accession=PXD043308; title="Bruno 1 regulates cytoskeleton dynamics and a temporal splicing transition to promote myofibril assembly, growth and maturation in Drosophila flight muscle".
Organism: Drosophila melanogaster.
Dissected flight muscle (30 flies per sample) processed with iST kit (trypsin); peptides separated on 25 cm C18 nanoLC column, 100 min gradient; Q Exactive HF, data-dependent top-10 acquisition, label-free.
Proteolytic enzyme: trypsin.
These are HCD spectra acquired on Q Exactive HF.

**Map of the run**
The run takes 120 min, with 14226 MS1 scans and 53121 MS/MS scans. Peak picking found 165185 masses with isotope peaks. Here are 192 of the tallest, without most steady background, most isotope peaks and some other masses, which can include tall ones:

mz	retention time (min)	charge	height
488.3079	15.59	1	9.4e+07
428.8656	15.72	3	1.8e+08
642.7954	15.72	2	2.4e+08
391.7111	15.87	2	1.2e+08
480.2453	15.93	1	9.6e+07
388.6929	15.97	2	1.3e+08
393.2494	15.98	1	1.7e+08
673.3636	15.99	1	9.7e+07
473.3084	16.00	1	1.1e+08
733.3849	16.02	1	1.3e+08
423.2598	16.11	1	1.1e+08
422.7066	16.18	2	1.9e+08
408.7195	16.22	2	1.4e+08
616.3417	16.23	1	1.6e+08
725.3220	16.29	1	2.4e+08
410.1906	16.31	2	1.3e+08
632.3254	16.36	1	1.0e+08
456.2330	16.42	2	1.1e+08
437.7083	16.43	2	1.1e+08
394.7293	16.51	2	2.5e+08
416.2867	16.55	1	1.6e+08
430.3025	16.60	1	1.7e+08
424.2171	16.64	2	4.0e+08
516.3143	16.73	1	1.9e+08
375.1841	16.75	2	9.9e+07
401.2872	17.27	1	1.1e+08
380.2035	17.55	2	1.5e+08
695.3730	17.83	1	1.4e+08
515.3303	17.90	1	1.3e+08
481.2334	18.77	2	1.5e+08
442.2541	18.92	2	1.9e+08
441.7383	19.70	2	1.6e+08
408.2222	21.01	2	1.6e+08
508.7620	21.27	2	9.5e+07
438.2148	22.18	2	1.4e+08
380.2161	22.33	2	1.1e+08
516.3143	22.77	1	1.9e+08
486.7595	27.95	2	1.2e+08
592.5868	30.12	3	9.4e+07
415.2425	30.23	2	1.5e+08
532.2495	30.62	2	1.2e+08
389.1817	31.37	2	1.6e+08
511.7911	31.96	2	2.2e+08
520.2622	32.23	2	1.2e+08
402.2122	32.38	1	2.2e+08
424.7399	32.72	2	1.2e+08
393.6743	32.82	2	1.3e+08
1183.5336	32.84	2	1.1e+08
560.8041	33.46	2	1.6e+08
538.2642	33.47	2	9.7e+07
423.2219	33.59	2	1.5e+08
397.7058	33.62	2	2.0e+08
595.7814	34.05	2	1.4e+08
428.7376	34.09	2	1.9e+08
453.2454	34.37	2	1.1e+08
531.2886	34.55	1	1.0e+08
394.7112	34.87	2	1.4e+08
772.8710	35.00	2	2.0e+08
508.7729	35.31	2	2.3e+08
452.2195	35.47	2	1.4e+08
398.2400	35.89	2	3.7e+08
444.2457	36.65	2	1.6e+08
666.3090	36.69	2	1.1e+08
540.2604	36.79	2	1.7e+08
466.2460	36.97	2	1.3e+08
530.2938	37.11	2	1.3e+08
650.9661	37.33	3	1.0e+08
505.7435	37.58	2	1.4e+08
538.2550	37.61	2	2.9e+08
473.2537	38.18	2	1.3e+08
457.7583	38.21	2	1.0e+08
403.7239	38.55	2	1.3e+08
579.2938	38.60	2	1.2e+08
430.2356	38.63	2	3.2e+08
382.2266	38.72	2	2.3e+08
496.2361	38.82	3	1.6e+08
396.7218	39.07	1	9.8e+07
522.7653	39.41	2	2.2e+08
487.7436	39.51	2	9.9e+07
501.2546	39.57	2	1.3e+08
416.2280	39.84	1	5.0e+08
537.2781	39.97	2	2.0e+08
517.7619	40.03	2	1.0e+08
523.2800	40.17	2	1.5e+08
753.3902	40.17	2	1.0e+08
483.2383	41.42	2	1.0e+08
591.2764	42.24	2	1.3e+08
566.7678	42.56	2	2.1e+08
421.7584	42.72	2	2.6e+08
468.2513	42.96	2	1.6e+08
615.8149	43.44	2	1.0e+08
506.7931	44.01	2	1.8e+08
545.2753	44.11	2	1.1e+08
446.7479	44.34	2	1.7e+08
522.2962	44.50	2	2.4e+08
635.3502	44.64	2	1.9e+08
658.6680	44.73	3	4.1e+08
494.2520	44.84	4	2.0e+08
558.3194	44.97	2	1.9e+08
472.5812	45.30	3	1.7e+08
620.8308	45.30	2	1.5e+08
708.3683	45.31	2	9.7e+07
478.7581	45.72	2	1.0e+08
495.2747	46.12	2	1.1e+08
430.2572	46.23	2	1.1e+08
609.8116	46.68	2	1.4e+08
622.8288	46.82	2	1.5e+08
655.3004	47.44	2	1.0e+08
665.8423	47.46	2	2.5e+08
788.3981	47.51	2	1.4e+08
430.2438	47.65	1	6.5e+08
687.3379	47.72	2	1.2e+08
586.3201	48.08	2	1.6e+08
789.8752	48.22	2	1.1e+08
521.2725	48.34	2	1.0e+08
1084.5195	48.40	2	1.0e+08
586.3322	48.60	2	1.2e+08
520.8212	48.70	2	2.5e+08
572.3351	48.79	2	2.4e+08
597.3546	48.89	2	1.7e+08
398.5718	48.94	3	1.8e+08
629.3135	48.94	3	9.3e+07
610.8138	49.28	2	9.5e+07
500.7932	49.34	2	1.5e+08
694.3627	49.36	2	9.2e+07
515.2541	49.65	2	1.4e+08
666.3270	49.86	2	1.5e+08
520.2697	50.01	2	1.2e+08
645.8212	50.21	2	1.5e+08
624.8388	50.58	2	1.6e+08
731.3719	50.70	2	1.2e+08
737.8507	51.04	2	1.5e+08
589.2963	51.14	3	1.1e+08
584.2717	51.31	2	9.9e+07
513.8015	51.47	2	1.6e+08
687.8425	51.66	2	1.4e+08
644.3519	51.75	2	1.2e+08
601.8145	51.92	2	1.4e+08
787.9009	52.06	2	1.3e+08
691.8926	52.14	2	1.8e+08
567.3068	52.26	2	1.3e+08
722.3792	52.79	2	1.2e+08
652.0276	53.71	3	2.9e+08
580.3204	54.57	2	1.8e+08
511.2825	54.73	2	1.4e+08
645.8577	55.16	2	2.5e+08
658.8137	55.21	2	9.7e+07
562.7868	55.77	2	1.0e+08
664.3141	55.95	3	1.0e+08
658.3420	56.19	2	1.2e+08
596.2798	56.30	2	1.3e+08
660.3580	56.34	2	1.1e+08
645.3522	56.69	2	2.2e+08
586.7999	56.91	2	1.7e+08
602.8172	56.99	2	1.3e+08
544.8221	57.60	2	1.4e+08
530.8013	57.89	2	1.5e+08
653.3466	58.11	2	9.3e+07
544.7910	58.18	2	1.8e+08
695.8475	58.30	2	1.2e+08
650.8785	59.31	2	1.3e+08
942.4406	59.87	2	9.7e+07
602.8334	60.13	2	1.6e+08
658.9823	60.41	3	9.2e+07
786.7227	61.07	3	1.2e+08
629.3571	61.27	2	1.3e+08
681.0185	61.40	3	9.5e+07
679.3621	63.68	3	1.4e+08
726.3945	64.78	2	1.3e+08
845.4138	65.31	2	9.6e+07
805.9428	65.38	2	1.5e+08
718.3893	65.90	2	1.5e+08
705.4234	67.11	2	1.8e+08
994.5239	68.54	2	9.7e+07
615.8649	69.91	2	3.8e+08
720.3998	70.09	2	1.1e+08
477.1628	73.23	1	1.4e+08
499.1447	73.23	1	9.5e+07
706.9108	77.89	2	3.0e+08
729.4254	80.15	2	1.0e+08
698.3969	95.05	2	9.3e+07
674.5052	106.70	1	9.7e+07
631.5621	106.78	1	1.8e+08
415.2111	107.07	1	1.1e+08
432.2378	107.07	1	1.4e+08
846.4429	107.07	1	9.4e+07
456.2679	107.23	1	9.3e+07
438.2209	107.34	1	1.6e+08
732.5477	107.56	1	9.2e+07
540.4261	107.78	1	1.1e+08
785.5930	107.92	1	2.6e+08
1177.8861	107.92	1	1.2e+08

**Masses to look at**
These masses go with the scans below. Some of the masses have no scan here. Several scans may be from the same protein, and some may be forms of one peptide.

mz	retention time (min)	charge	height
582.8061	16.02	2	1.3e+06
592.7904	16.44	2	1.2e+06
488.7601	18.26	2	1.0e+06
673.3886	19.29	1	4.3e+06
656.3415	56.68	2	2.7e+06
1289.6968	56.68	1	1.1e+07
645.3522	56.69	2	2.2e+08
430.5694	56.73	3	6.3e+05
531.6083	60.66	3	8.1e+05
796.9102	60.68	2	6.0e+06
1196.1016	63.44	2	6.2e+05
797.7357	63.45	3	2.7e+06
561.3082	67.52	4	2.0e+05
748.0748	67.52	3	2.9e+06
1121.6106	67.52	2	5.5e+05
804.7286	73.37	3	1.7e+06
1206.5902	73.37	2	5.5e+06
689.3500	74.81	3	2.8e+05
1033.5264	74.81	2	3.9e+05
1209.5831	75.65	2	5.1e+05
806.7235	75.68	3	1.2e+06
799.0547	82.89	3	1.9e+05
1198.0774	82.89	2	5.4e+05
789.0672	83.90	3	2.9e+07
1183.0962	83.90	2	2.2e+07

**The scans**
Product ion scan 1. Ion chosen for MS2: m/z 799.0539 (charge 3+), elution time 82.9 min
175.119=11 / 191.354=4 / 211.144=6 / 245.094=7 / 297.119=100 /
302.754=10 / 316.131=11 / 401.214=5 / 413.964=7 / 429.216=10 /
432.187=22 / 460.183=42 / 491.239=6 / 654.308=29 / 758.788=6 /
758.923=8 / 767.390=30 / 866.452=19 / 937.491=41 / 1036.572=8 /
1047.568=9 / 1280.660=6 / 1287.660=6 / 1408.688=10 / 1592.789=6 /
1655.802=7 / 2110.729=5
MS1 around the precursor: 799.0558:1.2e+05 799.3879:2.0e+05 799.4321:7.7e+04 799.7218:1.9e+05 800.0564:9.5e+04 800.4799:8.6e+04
What each peak is: 175.119 y1 +R, 491.239 y4 +C(+57.02)GV, 654.308 y5 +Y, 767.390 y6 +I, 866.452 y7 +V, 937.491 y8 +A, 1408.688 y12, 297.119 b3 +(-17.03)-QGQ, 460.183 b4 +Y, 432.187 a4, 245.094 internal PM(+15.99), 316.131 internal PM(+15.99)A, 429.216 internal PM(+15.99)AI
Possible sequences: {"(-17.03)-QGQYVPM(+15.99)AIEDQVAVIYC(+57.02)GVR": "confident"}
Source protein: ATP synthase subunit alpha, mitochondrial (blw, P35381)

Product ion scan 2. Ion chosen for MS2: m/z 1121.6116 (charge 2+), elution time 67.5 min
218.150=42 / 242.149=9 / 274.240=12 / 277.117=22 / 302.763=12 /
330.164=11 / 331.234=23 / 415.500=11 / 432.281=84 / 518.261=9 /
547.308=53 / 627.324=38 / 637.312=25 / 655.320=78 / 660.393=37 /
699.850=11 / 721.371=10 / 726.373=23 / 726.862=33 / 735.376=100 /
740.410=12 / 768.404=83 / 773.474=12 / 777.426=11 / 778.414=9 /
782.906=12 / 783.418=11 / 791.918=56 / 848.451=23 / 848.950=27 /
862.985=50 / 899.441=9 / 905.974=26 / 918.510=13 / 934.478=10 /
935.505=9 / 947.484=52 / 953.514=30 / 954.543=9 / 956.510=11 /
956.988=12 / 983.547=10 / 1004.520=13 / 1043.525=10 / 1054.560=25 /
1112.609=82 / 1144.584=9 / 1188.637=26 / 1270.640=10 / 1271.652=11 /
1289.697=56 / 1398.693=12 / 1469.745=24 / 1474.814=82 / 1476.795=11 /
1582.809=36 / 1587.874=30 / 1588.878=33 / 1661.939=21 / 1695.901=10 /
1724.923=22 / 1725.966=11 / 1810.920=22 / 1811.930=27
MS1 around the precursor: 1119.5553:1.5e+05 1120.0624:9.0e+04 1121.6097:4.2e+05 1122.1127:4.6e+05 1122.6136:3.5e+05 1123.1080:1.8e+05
What each peak is: 218.150 y2 +AK, 331.234 y3 +I, 432.281 y4 +T, 547.308 y5 +D, 660.393 y6 +L, 773.474 y7 +L, 1188.637 y11, 1289.697 y12 +T, 1474.814 y13 +K(+57.02), 1587.874 y14 +I, 1724.923 y15 +H, 862.985 y15^2+, 983.547 y17^2+ +LQ, 277.117 b2 +EF, 518.261 b4 +LQ, 655.320 b5 +H, 768.404 b6 +I, 953.514 b7 +K(+57.02), 1054.560 b8 +T, 1270.640 b10 +SE, 1398.693 b11 +Q, 699.850 b11^2+, 1469.745 b12 +A, 735.376 b12^2+, 1582.809 b13 +L, 791.918 b13^2+, 1695.901 b14 +L, 848.451 b14^2+, 1810.920 b15 +D, 905.974 b15^2+, 956.510 b16^2+ +T, 954.543 y9-H2O, 918.510 y16-NH3^2+, 637.312 b5-H2O, 935.505 b7-H2O, 627.324 b10-NH3^2+, 726.373 b12-H2O^2+, 726.862 b12-NH3^2+, 782.906 b13-H2O^2+, 947.484 b16-H2O^2+, 1004.520 b17-NH3^2+, 740.410 a6, 1112.609 precursor-H2O^2+, 242.149 internal LQ, 330.164 internal LDT, 848.950 b14^2+ iso1, 1271.652 b10 iso1, 1588.878 y14 iso1, 1811.930 b15 iso1
Possible sequences: {"EFLQHIK(+57.02)TSEQALLDTIAK": "probable"}
Source protein: ATP synthase subunit alpha, mitochondrial (blw, P35381)

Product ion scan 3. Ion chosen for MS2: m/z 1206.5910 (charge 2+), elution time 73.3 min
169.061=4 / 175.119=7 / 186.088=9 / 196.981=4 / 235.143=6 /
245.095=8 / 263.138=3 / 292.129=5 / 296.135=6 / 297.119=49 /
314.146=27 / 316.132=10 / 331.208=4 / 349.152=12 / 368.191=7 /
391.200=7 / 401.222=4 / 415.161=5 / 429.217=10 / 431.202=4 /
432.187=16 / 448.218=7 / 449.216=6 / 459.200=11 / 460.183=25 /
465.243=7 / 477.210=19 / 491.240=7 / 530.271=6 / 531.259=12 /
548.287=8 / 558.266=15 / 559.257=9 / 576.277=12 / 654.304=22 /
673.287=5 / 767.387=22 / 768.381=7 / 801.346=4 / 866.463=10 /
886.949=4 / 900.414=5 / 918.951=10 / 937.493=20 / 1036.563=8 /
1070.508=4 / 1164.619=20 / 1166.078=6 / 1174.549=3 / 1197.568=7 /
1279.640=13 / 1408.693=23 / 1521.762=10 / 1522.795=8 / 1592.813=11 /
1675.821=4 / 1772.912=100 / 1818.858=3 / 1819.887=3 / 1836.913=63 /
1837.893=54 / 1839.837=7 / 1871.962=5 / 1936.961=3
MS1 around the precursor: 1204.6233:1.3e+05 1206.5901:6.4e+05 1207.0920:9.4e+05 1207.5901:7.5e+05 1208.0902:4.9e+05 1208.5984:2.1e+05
Compared with scan 1, the neutral mass is about 17.03 Da heavier. Recurring here: that scan's y1, y4, y5, y6, y7, y8 and y12. Moved by the same mass: scan 1's b3 to 314.146, b4 to 477.210.
What each peak is: 175.119 y1 +R, 331.208 y3 +GV, 491.240 y4 +C(+57.02), 654.304 y5 +Y, 767.387 y6 +I, 866.463 y7 +V, 937.493 y8 +A, 1036.563 y9 +V, 1164.619 y10 +Q, 1279.640 y11 +D, 1408.693 y12 +E, 1521.762 y13 +I, 1592.813 y14 +A, 1836.913 y16 +PM(+15.99), 918.951 y16^2+, 186.088 b2 +QG, 314.146 b3 +Q, 477.210 b4 +Y, 576.277 b5 +V, 1772.912 y16-CH4SO, 1819.887 y16-NH3, 886.949 y16-CH4SO^2+, 1871.962 y17-CH4SO, 169.061 b2-NH3, 296.135 b3-H2O, 297.119 b3-NH3, 459.200 b4-H2O, 460.183 b4-NH3, 558.266 b5-H2O, 559.257 b5-NH3, 449.216 a4, 548.287 a5, 235.143 internal YV-CO, 245.095 internal PM(+15.99), 263.138 internal YV, 292.129 internal QY, 316.132 internal PM(+15.99)A, 349.152 internal GQY, 391.200 internal QYV, 429.217 internal PM(+15.99)AI, 448.218 internal GQYV, 673.287 internal PM(+15.99)AIED
Possible sequences: {"QGQYVPM(+15.99)AIEDQVAVIYC(+57.02)GVR": "confident"}
Source protein: ATP synthase subunit alpha, mitochondrial (blw, P35381)

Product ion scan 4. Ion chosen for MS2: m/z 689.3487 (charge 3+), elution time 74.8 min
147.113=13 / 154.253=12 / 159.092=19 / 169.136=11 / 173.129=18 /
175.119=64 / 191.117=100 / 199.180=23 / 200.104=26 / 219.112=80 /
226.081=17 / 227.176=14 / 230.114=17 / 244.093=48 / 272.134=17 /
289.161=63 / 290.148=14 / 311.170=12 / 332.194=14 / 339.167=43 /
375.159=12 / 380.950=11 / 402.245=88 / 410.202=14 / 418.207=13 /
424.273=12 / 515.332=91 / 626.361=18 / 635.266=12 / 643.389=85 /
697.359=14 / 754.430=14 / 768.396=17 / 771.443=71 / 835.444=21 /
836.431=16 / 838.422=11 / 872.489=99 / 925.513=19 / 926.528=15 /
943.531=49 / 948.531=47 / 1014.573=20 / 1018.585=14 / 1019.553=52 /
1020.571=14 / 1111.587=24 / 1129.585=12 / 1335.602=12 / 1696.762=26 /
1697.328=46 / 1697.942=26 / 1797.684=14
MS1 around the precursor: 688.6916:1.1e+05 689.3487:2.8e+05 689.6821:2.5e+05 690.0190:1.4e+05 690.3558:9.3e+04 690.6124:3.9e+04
What each peak is: 175.119 y1 +R, 289.161 y2 +N, 402.245 y3 +L, 515.332 y4 +L, 643.389 y5 +Q, 771.443 y6 +Q, 872.489 y7 +T, 943.531 y8 +A, 1014.573 y9 +A, 1129.585 y10 +D, 219.112 b2 +AF, 290.148 b3 +A, 418.207 b4 +Q, 626.361 y5-NH3, 754.430 y6-NH3, 925.513 y8-H2O, 1111.587 y10-H2O, 191.117 a2, 199.180 internal LL-CO, 200.104 internal AQ, 227.176 internal LL, 230.114 internal TQ
Possible sequences: {"AFAQFGSDLDAATQQLLNR": "confident"}
Source protein: ATP synthase subunit alpha, mitochondrial (blw, P35381)

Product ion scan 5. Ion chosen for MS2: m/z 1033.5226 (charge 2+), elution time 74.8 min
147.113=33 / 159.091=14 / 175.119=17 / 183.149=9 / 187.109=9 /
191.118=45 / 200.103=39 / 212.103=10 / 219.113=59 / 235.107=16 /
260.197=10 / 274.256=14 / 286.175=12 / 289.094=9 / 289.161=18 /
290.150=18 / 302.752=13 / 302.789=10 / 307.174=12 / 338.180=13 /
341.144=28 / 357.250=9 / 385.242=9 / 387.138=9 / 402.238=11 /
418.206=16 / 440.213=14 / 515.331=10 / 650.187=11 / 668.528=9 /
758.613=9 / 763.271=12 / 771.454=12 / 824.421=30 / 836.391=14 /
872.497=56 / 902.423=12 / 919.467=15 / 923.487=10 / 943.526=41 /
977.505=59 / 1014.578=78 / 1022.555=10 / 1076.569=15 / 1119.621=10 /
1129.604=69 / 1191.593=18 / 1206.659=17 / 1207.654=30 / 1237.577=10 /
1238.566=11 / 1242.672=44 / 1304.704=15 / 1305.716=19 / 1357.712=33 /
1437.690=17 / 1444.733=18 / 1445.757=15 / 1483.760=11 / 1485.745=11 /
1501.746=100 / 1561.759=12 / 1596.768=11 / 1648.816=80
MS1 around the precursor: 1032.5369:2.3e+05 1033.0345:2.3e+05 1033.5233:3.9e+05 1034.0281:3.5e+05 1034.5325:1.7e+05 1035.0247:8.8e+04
The same neutral mass as scan 4, at another charge and at about the same time. Recurring here: scan 4's y2, y3, y4, y6, y7, y8, y9 and y10.
What each peak is: 175.119 y1 +R, 289.161 y2 +N, 402.238 y3 +L, 515.331 y4 +L, 771.454 y6 +QQ, 872.497 y7 +T, 943.526 y8 +A, 1014.578 y9 +A, 1129.604 y10 +D, 1242.672 y11 +L, 1357.712 y12 +D, 1444.733 y13 +S, 1501.746 y14 +G, 1648.816 y15 +F, 219.113 b2 +AF, 290.150 b3 +A, 418.206 b4 +Q, 1483.760 y14-H2O, 191.118 a2, 200.103 internal AQ
Possible sequences: {"AFAQFGSDLDAATQQLLNR": "confident"}
Source protein: ATP synthase subunit alpha, mitochondrial (blw, P35381)

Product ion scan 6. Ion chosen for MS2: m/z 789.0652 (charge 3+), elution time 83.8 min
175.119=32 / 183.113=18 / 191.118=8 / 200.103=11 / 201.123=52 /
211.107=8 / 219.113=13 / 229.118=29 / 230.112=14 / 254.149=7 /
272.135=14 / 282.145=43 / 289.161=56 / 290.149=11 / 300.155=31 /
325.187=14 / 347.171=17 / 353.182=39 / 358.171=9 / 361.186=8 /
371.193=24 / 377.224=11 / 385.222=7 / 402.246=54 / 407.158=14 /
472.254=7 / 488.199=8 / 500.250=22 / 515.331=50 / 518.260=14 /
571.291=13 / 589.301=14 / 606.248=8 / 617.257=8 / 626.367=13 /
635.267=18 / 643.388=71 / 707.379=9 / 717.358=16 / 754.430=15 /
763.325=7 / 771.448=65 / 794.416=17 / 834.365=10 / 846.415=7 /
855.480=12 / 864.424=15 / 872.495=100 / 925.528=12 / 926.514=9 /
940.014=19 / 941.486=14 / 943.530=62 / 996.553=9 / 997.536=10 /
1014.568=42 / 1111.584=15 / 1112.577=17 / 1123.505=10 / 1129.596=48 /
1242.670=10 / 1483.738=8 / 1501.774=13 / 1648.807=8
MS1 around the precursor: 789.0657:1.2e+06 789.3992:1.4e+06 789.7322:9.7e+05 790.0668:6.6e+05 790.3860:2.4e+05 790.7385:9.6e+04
Compared with scan 5, this peptide measures about 299.14 Da heavier. Recurring here: that scan's y3, y4, y6, y7, y8, y9, y10 and y11. Moved by the same mass: that scan's b2 to 518.260 (b5 here), b3 to 589.301 (b6 here), b4 to 717.358 (b7 here).
What each peak is: 175.119 y1 +R, 289.161 y2 +N, 402.246 y3 +L, 515.331 y4 +L, 643.388 y5 +Q, 771.448 y6 +Q, 872.495 y7 +T, 943.530 y8 +A, 1014.568 y9 +A, 1129.596 y10 +D, 1242.670 y11 +L, 229.118 b2 +EV, 300.155 b3 +A, 371.193 b4 +A, 518.260 b5 +F, 589.301 b6 +A, 717.358 b7 +Q, 864.424 b8 +F, 1123.505 b11 +GSD, 272.135 y2-NH3, 385.222 y3-NH3, 626.367 y5-NH3, 925.528 y8-H2O, 996.553 y9-H2O, 997.536 y9-NH3, 1111.584 y10-H2O, 1112.577 y10-NH3, 1483.738 y14-H2O, 211.107 b2-H2O, 282.145 b3-H2O, 353.182 b4-H2O, 500.250 b5-H2O, 571.291 b6-H2O, 846.415 b8-H2O, 201.123 a2, 191.118 internal AF-CO, 200.103 internal AQ, 219.113 internal AF, 230.112 internal TQ, 290.149 internal AAF, 347.171 internal FAQ, 358.171 internal TQQ, 361.186 internal AAFA, 407.158 internal FGSD
Possible sequences: {"EVAAFAQFGSDLDAATQQLLNR": "confident"}
Source protein: ATP synthase subunit alpha, mitochondrial (blw, P35381)

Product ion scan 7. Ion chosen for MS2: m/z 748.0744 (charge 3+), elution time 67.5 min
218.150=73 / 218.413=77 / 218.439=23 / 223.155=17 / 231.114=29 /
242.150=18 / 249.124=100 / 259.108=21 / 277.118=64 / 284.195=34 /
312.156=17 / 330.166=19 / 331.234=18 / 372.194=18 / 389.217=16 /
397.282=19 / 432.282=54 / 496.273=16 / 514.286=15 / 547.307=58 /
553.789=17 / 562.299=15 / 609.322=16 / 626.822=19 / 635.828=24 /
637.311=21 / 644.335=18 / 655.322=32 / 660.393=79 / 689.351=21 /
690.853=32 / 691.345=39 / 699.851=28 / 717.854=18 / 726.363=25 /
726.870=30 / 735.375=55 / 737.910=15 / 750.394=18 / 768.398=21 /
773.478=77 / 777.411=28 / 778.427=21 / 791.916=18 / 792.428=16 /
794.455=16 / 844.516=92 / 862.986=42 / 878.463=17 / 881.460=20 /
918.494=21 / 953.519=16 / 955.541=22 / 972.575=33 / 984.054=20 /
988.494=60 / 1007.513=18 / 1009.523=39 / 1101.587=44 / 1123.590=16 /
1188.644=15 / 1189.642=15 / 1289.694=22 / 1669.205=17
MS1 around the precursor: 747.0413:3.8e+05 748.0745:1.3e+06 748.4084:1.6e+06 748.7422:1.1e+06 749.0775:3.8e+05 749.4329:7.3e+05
Same neutral mass as scan 2, at another charge and at about the same time. Recurring here: scan 2's y3, y4, y5, y6, y7, y11, y12 and y15^2+.
What each peak is: 218.150 y2 +AK, 331.234 y3 +I, 432.282 y4 +T, 547.307 y5 +D, 660.393 y6 +L, 773.478 y7 +L, 844.516 y8 +A, 972.575 y9 +Q, 1188.644 y11 +SE, 1289.694 y12 +T, 737.910 y13^2+ +K(+57.02), 794.455 y14^2+ +I, 862.986 y15^2+ +H, 277.118 b2 +EF, 655.322 b5 +LQH, 768.398 b6 +I, 953.519 b7 +K(+57.02), 635.828 b10^2+ +TSE, 699.851 b11^2+ +Q, 735.375 b12^2+ +A, 791.916 b13^2+ +L, 955.541 y9-NH3, 918.494 y16-NH3^2+, 259.108 b2-H2O, 372.194 b3-H2O, 637.311 b5-H2O, 750.394 b6-H2O, 1123.590 b9-H2O, 562.299 b9-H2O^2+, 626.822 b10-H2O^2+, 690.853 b11-H2O^2+, 691.345 b11-NH3^2+, 726.363 b12-H2O^2+, 726.870 b12-NH3^2+, 249.124 a2, 242.150 internal LQ, 312.156 internal LDT-H2O, 330.166 internal LDT, 389.217 internal FLQ, 1189.642 y11 iso1
Possible sequences: {"EFLQHIK(+57.02)TSEQALLDTIAK": "probable"}
Source protein: ATP synthase subunit alpha, mitochondrial (blw, P35381)

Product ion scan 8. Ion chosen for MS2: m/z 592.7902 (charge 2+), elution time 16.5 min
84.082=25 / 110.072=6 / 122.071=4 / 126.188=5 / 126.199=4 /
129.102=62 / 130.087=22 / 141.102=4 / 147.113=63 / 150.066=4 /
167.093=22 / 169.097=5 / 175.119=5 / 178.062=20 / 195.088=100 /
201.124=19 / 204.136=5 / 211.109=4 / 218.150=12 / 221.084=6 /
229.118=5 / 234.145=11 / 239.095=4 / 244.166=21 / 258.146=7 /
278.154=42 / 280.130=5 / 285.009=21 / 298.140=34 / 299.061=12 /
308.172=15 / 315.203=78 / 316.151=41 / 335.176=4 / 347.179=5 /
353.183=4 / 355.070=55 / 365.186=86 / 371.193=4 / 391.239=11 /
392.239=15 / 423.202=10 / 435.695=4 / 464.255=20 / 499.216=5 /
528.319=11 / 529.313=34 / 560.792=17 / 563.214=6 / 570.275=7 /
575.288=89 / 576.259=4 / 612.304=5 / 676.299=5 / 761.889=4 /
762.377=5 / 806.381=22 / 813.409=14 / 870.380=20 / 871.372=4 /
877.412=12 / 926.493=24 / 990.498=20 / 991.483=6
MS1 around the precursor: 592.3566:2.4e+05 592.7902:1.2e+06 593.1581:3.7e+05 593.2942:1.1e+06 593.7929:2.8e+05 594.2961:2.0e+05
What each peak is: 147.113 y1 +K, 218.150 y2 +A, 315.203 y3 +P, 762.377 y6 +K(+57.02)M(+15.99)D, 877.412 y7 +D, 990.498 y8 +L, 195.088 b2 +GH, 308.172 b3 +L, 423.202 b4 +D, 870.380 b7 +K(+57.02)M(+15.99)D, 435.695 b7^2+, 129.102 y1-H2O, 130.087 y1-NH3, 201.124 y2-NH3, 280.130 y5-H2O^2+, 813.409 y7-CH4SO, 926.493 y8-CH4SO, 806.381 b7-CH4SO, 167.093 a2, 560.792 precursor-CH4SO^2+, 563.214 internal DK(+57.02)M(+15.99)D, 84.082 imm. K-NH3, 110.072 imm. H
Possible sequences: {"GHLDK(+57.02)M(+15.99)DPAK": "likely"}
Source protein: ATP synthase subunit alpha, mitochondrial (blw, P35381), if the peptide is right

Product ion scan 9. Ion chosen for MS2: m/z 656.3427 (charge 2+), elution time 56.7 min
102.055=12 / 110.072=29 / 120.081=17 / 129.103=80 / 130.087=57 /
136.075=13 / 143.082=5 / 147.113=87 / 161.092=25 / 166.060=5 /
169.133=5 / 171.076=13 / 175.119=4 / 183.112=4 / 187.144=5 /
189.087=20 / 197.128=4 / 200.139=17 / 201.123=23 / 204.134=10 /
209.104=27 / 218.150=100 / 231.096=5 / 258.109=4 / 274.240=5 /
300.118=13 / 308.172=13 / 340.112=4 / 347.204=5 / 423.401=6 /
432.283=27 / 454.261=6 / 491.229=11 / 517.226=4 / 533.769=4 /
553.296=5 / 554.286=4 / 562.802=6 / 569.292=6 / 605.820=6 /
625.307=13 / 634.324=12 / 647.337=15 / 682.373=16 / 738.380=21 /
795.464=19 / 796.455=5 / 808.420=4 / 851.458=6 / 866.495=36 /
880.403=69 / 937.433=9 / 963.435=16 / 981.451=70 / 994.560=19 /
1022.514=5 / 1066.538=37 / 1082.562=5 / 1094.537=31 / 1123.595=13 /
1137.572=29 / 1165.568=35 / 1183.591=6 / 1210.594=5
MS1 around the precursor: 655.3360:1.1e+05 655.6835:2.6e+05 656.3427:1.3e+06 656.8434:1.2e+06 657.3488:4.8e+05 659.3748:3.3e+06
What each peak is: 147.113 y1 +K, 218.150 y2 +A, 432.283 y4 +TI, 569.292 y5 +D(+21.98), 682.373 y6 +L, 795.464 y7 +L, 866.495 y8 +A, 994.560 y9 +Q, 1123.595 y10 +E, 605.820 y11^2+ +S, 189.087 b2 +TS, 517.226 b5 +EQA, 880.403 b8 +LLD(+21.98), 981.451 b9 +T, 1094.537 b10 +I, 1165.568 b11 +A, 129.103 y1-H2O, 130.087 y1-NH3, 200.139 y2-H2O, 201.123 y2-NH3, 553.296 y10-H2O^2+, 171.076 b2-H2O, 300.118 b3-H2O, 963.435 b9-H2O, 161.092 a2, 1066.538 a10, 1137.572 a11, 647.337 precursor-H2O^2+, 258.109 internal EQ, 102.055 imm. E
Possible sequences: {"TSEQALLDTIAK with a sodium ion in place of a proton (+21.982 Da); the site is not settled": "probable"}
Source protein: ATP synthase subunit alpha, mitochondrial (blw, P35381)

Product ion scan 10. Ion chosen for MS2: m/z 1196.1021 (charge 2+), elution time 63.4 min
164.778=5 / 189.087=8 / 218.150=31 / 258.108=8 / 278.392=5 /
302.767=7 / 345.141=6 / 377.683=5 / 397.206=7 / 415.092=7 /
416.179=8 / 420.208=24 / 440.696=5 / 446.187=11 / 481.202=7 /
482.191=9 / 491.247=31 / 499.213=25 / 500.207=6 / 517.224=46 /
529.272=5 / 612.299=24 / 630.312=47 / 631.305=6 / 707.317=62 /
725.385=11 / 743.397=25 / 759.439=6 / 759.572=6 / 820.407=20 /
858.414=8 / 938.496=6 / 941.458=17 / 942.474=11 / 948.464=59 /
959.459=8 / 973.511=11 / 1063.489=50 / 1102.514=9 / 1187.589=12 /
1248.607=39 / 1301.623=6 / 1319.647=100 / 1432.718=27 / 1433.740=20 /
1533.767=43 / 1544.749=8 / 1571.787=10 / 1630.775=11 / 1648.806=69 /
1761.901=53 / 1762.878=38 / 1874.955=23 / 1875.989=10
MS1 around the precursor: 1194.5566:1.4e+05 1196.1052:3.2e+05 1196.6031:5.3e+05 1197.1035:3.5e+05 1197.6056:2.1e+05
Against scan 9, this peptide measures about 1079.52 Da heavier. The peaks in common include scan 9's b2, b5 and y2. Shifted by that mass: that scan's y5 to 1648.806 (y16 here), y6 to 1761.901 (y17 here), y7 to 1874.955 (y18 here).
What each peak is: 218.150 y2 +AK, 420.208 y4 +SD, 491.247 y5 +A, 707.317 y7 +SE, 820.407 y8 +I, 948.464 y10 +GA, 1063.489 y11 +D, 1248.607 y12 +K(+57.02), 1319.647 y13 +A, 1432.718 y14 +I, 1533.767 y15 +T, 1648.806 y16 +D, 1761.901 y17 +L, 1874.955 y18 +L, 973.511 y19^2+ +A, 189.087 b2 +TS, 446.187 b4 +EQ, 517.224 b5 +A, 630.312 b6 +L, 743.397 b7 +L, 858.414 b8 +D, 959.459 b9 +T, 1571.787 b15, 1301.623 y13-H2O, 1630.775 y16-H2O, 499.213 b5-H2O, 500.207 b5-NH3, 612.299 b6-H2O, 725.385 b7-H2O, 941.458 b9-H2O, 942.474 b18-NH3^2+, 1187.589 precursor-NH3^2+, 258.108 internal EQ, 345.141 internal SEQ, 416.179 internal SEQA
Possible sequences: {"TSEQALLDTIAK(+57.02)DGAISEASDAK": "probable"}
Source protein: ATP synthase subunit alpha, mitochondrial (blw, P35381)

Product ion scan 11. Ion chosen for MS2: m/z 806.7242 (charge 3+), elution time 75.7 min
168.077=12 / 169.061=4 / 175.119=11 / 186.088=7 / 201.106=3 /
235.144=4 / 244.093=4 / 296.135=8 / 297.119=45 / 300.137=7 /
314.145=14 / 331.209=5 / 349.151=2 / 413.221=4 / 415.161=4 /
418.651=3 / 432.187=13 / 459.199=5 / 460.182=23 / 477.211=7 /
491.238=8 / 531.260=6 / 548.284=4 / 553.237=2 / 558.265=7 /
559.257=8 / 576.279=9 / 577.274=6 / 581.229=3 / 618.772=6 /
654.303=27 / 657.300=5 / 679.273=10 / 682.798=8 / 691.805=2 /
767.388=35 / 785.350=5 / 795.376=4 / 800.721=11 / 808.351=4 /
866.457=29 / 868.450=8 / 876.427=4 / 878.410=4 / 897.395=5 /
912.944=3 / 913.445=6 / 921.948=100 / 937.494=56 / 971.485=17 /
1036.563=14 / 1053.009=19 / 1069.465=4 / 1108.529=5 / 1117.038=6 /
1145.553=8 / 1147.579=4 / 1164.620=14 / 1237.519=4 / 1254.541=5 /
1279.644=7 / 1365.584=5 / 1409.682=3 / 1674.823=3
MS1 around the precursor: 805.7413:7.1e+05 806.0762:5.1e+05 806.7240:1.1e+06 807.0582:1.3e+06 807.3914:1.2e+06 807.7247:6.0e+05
Against scan 3, the neutral mass is about 5.98 Da heavier. The peaks in common include scan 3's y4, y5, y6, y7, y8, y9, y10 and y11. Shifted by that mass, divided by the ion's charge: scan 3's y16^2+ to 921.948.
What each peak is: 175.119 y1 +R, 331.209 y3 +GV, 491.238 y4 +C(+57.02), 654.303 y5 +Y, 767.388 y6 +I, 866.457 y7 +V, 937.494 y8 +A, 1036.563 y9 +V, 1164.620 y10 +Q, 1279.644 y11 +D, 921.948 y16^2+, 971.485 y17^2+ +V, 1053.009 y18^2+ +Y, 1117.038 y19^2+ +Q, 1145.553 y20^2+ +G, 186.088 b2 +QG, 314.145 b3 +Q, 477.211 b4 +Y, 576.279 b5 +V, 1254.541 b11, 912.944 y16-H2O^2+, 1108.529 y19-NH3^2+, 168.077 b2-H2O, 169.061 b2-NH3, 296.135 b3-H2O, 297.119 b3-NH3, 459.199 b4-H2O, 460.182 b4-NH3, 558.265 b5-H2O, 559.257 b5-NH3, 1237.519 b11-NH3, 1365.584 b12-NH3, 548.284 a5, 800.721 precursor-H2O^3+, 244.093 internal DQ, 300.137 internal PMA, 349.151 internal GQY, 413.221 internal PMAI, 679.273 internal PMAIE(+21.98)D, 913.445 y16-H2O^2+ iso1
Possible sequences: {"QGQYVPMAIEDQVAVIYC(+57.02)GVR with a sodium ion in place of a proton (+21.982 Da); the site is not settled": "probable"}
Source protein: ATP synthase subunit alpha, mitochondrial (blw, P35381)

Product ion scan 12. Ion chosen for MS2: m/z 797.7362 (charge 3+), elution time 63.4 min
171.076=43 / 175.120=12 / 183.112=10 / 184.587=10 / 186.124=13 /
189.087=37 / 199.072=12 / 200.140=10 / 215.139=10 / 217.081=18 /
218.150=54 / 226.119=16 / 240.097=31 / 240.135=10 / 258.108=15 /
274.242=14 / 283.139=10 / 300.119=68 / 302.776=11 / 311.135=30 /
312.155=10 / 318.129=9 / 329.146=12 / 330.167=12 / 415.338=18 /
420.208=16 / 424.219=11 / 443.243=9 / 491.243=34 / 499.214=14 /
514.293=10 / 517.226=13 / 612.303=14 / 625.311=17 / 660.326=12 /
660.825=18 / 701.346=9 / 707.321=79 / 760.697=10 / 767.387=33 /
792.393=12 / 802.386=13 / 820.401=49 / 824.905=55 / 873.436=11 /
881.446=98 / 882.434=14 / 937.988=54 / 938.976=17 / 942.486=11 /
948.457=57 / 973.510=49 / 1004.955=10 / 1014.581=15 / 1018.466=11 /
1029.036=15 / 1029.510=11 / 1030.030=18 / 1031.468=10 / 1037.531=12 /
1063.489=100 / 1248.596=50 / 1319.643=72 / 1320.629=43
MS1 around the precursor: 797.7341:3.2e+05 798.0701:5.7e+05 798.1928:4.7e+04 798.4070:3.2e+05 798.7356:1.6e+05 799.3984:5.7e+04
The same neutral mass as scan 10, at another charge and at about the same time. The peaks in common include scan 10's y5, y7, y8, y10, y11, y12, y13 and y19^2+.
What each peak is: 218.150 y2 +AK, 420.208 y4 +SD, 491.243 y5 +A, 707.321 y7 +SE, 820.401 y8 +I, 948.457 y10 +GA, 1063.489 y11 +D, 1248.596 y12 +K(+57.02), 1319.643 y13 +A, 660.326 y13^2+, 767.387 y15^2+ +TI, 824.905 y16^2+ +D, 881.446 y17^2+ +L, 937.988 y18^2+ +L, 973.510 y19^2+ +A, 1037.531 y20^2+ +Q, 189.087 b2 +TS, 318.129 b3 +E, 517.226 b5 +QA, 200.140 y2-H2O, 802.386 y8-H2O, 873.436 y9-H2O, 1029.036 y20-NH3^2+, 171.076 b2-H2O, 300.119 b3-H2O, 499.214 b5-H2O, 612.303 b6-H2O, 199.072 internal SE-H2O, 215.139 internal TI, 217.081 internal SE, 240.097 internal EQ-H2O, 258.108 internal EQ, 311.135 internal EQA-H2O, 312.155 internal LDT-H2O, 329.146 internal EQA, 330.167 internal LDT, 660.825 y13^2+ iso1
Possible sequences: {"TSEQALLDTIAK(+57.02)DGAISEASDAK": "probable"}
Source protein: ATP synthase subunit alpha, mitochondrial (blw, P35381)

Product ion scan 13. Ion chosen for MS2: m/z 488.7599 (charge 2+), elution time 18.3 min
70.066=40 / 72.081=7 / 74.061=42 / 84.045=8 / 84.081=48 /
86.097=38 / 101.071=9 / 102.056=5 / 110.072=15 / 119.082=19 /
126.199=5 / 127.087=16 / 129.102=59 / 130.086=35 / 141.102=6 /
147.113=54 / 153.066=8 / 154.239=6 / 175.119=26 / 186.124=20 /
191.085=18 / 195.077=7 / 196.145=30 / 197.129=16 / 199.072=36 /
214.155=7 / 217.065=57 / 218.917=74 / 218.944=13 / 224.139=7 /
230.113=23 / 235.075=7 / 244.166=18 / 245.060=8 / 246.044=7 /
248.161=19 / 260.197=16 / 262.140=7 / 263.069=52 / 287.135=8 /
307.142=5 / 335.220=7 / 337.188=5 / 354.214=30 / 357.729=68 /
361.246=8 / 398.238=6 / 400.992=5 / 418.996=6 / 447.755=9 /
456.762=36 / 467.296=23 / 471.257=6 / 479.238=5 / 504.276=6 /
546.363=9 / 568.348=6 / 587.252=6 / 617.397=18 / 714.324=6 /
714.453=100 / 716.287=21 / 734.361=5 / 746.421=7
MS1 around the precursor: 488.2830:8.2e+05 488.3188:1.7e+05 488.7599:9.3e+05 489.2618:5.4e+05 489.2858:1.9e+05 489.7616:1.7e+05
What each peak is: 147.113 y1 +K, 248.161 y2 +T, 361.246 y3 +I, 546.363 y4 +K(+57.02), 617.397 y5 +A, 714.453 y6 +P, 357.729 y6^2+, 263.069 b2 +M(+15.99)D, 129.102 y1-H2O, 130.086 y1-NH3, 199.072 b2-CH4SO, 245.060 b2-H2O, 235.075 a2, 456.762 precursor-CH4SO^2+, 354.214 internal PAK(+57.02), 467.296 internal PAK(+57.02)I, 568.348 internal PAK(+57.02)IT, 70.066 imm. P, 74.061 imm. T, 84.081 imm. K-NH3, 86.097 imm. L/I
Possible sequences: {"M(+15.99)DPAK(+57.02)ITK": "probable"}
Source protein: ATP synthase subunit alpha, mitochondrial (blw, P35381)

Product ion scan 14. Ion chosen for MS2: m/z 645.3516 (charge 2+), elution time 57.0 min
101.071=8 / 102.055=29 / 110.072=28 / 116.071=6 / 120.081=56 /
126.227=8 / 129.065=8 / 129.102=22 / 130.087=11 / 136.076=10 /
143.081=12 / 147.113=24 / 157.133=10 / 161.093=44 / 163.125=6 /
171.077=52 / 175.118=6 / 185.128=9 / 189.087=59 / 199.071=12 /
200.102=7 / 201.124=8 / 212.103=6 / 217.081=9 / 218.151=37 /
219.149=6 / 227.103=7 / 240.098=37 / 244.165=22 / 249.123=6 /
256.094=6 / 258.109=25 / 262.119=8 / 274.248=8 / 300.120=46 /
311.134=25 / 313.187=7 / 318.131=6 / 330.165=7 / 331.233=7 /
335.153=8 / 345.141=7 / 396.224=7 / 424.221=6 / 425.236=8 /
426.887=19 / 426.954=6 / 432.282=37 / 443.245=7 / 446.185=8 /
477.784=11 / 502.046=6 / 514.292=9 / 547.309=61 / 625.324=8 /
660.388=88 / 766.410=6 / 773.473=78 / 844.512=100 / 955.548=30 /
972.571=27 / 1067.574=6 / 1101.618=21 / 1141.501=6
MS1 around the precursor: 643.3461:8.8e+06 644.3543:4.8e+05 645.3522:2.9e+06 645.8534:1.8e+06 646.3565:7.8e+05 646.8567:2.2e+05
Relative to scan 9, this peptide measures about 21.98 Da lighter. Shared peaks include that scan's b2, y1, y2 and y4. Shifted by that mass: scan 9's y5 to 547.309, y6 to 660.388, y7 to 773.473, y8 to 844.512, y9 to 972.571.
What each peak is: 147.113 y1 +K, 218.151 y2 +A, 331.233 y3 +I, 432.282 y4 +T, 547.309 y5 +D, 660.388 y6 +L, 773.473 y7 +L, 844.512 y8 +A, 972.571 y9 +Q, 1101.618 y10 +E, 189.087 b2 +TS, 318.131 b3 +E, 446.185 b4 +Q, 129.102 y1-H2O, 130.087 y1-NH3, 201.124 y2-NH3, 955.548 y9-NH3, 477.784 y9-H2O^2+, 171.077 b2-H2O, 300.120 b3-H2O, 161.093 a2, 157.133 internal AL-CO, 185.128 internal AL, 199.071 internal SE-H2O, 200.102 internal QA, 217.081 internal SE, 240.098 internal EQ-H2O, 258.109 internal EQ, 313.187 internal QAL, 330.165 internal LDT, 345.141 internal SEQ, 101.071 imm. Q, 102.055 imm. E
Possible sequences: {"TSEQALLDTIAK": "confident"}
Source protein: ATP synthase subunit alpha, mitochondrial (blw, P35381)

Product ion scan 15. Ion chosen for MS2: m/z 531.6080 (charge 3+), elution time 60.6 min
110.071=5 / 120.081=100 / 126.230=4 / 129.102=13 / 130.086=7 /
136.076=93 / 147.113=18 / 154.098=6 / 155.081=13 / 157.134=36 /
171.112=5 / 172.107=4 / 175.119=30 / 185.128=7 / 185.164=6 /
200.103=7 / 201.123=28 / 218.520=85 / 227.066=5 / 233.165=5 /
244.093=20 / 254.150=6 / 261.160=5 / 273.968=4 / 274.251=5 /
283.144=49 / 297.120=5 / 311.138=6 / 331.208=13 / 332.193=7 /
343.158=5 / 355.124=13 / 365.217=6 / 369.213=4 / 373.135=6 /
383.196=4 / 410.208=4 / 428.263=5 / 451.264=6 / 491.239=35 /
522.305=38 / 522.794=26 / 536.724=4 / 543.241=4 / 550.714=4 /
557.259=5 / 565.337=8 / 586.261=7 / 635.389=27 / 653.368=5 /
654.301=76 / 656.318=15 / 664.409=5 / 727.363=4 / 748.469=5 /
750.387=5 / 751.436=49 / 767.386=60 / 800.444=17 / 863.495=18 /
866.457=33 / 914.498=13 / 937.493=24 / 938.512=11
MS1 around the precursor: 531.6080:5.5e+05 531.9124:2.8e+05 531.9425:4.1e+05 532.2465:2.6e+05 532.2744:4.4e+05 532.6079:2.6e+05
Relative to scan 3, the neutral mass is about 819.37 Da lighter. Recurring here: that scan's y1, y3, y4, y5, y6, y7 and y8.
What each peak is: 175.119 y1 +R, 331.208 y3 +GV, 491.239 y4 +C(+57.02), 654.301 y5 +Y, 767.386 y6 +I, 866.457 y7 +V, 937.493 y8 +A, 185.128 b2 +AI, 557.259 b5 +EDQ, 656.318 b6 +V, 727.363 b7 +A, 157.134 a2, 343.158 internal DQV, 355.124 internal EDQ-H2O, 373.135 internal EDQ, 136.076 imm. Y
Possible sequences: {"AIEDQVAVIYC(+57.02)GVR": "confident"}
Source protein: ATP synthase subunit alpha, mitochondrial (blw, P35381)

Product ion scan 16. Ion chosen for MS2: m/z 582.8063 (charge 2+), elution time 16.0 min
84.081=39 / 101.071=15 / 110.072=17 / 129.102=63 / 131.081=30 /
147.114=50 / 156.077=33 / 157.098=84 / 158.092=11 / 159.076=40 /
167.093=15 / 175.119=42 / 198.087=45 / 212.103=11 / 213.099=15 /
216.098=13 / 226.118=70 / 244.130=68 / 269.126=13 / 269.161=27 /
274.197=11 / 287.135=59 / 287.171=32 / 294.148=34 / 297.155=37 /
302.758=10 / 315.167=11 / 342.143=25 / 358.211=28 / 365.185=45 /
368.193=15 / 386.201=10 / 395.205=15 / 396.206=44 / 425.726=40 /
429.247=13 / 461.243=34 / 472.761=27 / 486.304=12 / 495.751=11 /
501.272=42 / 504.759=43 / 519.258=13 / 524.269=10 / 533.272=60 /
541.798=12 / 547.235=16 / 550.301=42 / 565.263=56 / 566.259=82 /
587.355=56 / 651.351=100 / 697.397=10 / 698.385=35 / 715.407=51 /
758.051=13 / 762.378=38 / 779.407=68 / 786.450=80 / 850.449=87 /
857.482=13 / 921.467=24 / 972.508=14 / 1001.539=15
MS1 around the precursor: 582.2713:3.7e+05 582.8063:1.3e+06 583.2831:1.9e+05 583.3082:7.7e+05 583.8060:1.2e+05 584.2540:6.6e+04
What each peak is: 147.114 y1 +K, 294.148 y2 +M(+15.99), 365.185 y3 +A, 550.301 y4 +K(+57.02), 651.351 y5 +T, 779.407 y6 +Q, 850.449 y7 +A, 425.726 y7^2+, 921.467 y8 +A, 461.243 y8^2+, 504.759 y9^2+ +S, 533.272 y10^2+ +G, 157.098 b2 +VG, 244.130 b3 +S, 315.167 b4 +A, 386.201 b5 +A, 486.304 y4-CH4SO, 715.407 y6-CH4SO, 762.378 y6-NH3, 786.450 y7-CH4SO, 857.482 y8-CH4SO, 429.247 y8-CH4SO^2+, 472.761 y9-CH4SO^2+, 495.751 y9-H2O^2+, 1001.539 y10-CH4SO, 501.272 y10-CH4SO^2+, 524.269 y10-H2O^2+, 226.118 b3-H2O, 297.155 b4-H2O, 368.193 b5-H2O, 129.102 a2, 287.171 a4, 358.211 a5, 131.081 internal SA-CO, 159.076 internal SA, 198.087 internal GSA-H2O, 216.098 internal GSA, 287.135 internal GSAA, 84.081 imm. K-NH3, 101.071 imm. Q
Possible sequences: {"VGSAAQTK(+57.02)AM(+15.99)K": "probable"}
Source protein: ATP synthase subunit alpha, mitochondrial (blw, P35381)

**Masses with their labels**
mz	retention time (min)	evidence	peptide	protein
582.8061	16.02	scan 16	VGSAAQTK(+57.02)AM(+15.99)K	blw
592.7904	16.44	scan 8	GHLDK(+57.02)M(+15.99)DPAK (uncertain)	blw, if the peptide is right
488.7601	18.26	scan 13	M(+15.99)DPAK(+57.02)ITK	blw
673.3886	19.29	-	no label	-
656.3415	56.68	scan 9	TSEQALLDTIAK plus a sodium ion in place of a proton (+21.982 Da), site not determined	blw
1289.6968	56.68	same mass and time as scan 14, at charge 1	TSEQALLDTIAK	blw
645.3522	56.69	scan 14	TSEQALLDTIAK	blw
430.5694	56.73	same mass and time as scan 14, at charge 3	TSEQALLDTIAK	blw
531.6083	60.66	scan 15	AIEDQVAVIYC(+57.02)GVR	blw
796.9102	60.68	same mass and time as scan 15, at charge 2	AIEDQVAVIYC(+57.02)GVR	blw
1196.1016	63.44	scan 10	TSEQALLDTIAK(+57.02)DGAISEASDAK	blw
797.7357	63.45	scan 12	TSEQALLDTIAK(+57.02)DGAISEASDAK	blw
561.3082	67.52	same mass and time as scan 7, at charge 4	EFLQHIK(+57.02)TSEQALLDTIAK	blw
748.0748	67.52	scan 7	EFLQHIK(+57.02)TSEQALLDTIAK	blw
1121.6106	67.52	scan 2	EFLQHIK(+57.02)TSEQALLDTIAK	blw
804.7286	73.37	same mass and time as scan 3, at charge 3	QGQYVPM(+15.99)AIEDQVAVIYC(+57.02)GVR	blw
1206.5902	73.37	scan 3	QGQYVPM(+15.99)AIEDQVAVIYC(+57.02)GVR	blw
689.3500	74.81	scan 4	AFAQFGSDLDAATQQLLNR	blw
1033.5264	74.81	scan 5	AFAQFGSDLDAATQQLLNR	blw
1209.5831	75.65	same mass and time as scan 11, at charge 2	QGQYVPMAIEDQVAVIYC(+57.02)GVR and a sodium ion in place of a proton (+21.982 Da), position not fixed by the fragments	blw
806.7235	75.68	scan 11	QGQYVPMAIEDQVAVIYC(+57.02)GVR with a sodium ion in place of a proton (+21.982 Da); the site is not settled	blw
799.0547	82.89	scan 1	(-17.03)-QGQYVPM(+15.99)AIEDQVAVIYC(+57.02)GVR	blw
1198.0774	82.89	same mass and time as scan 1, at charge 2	(-17.03)-QGQYVPM(+15.99)AIEDQVAVIYC(+57.02)GVR	blw
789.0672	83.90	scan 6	EVAAFAQFGSDLDAATQQLLNR	blw
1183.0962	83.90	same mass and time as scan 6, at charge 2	EVAAFAQFGSDLDAATQQLLNR	blw

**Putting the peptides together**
- Scans 1, 2, 3, 4, 5, 6, 7, 9, 10, 11, 12, 13, 14, 15 and 16: 9 peptides of ATP synthase subunit alpha, mitochondrial (blw, P35381). These scans cover residues 416-426, 441-462, 472-492, 498-505 and 509-538 of its 552 residues. Scan 8 may belong here too.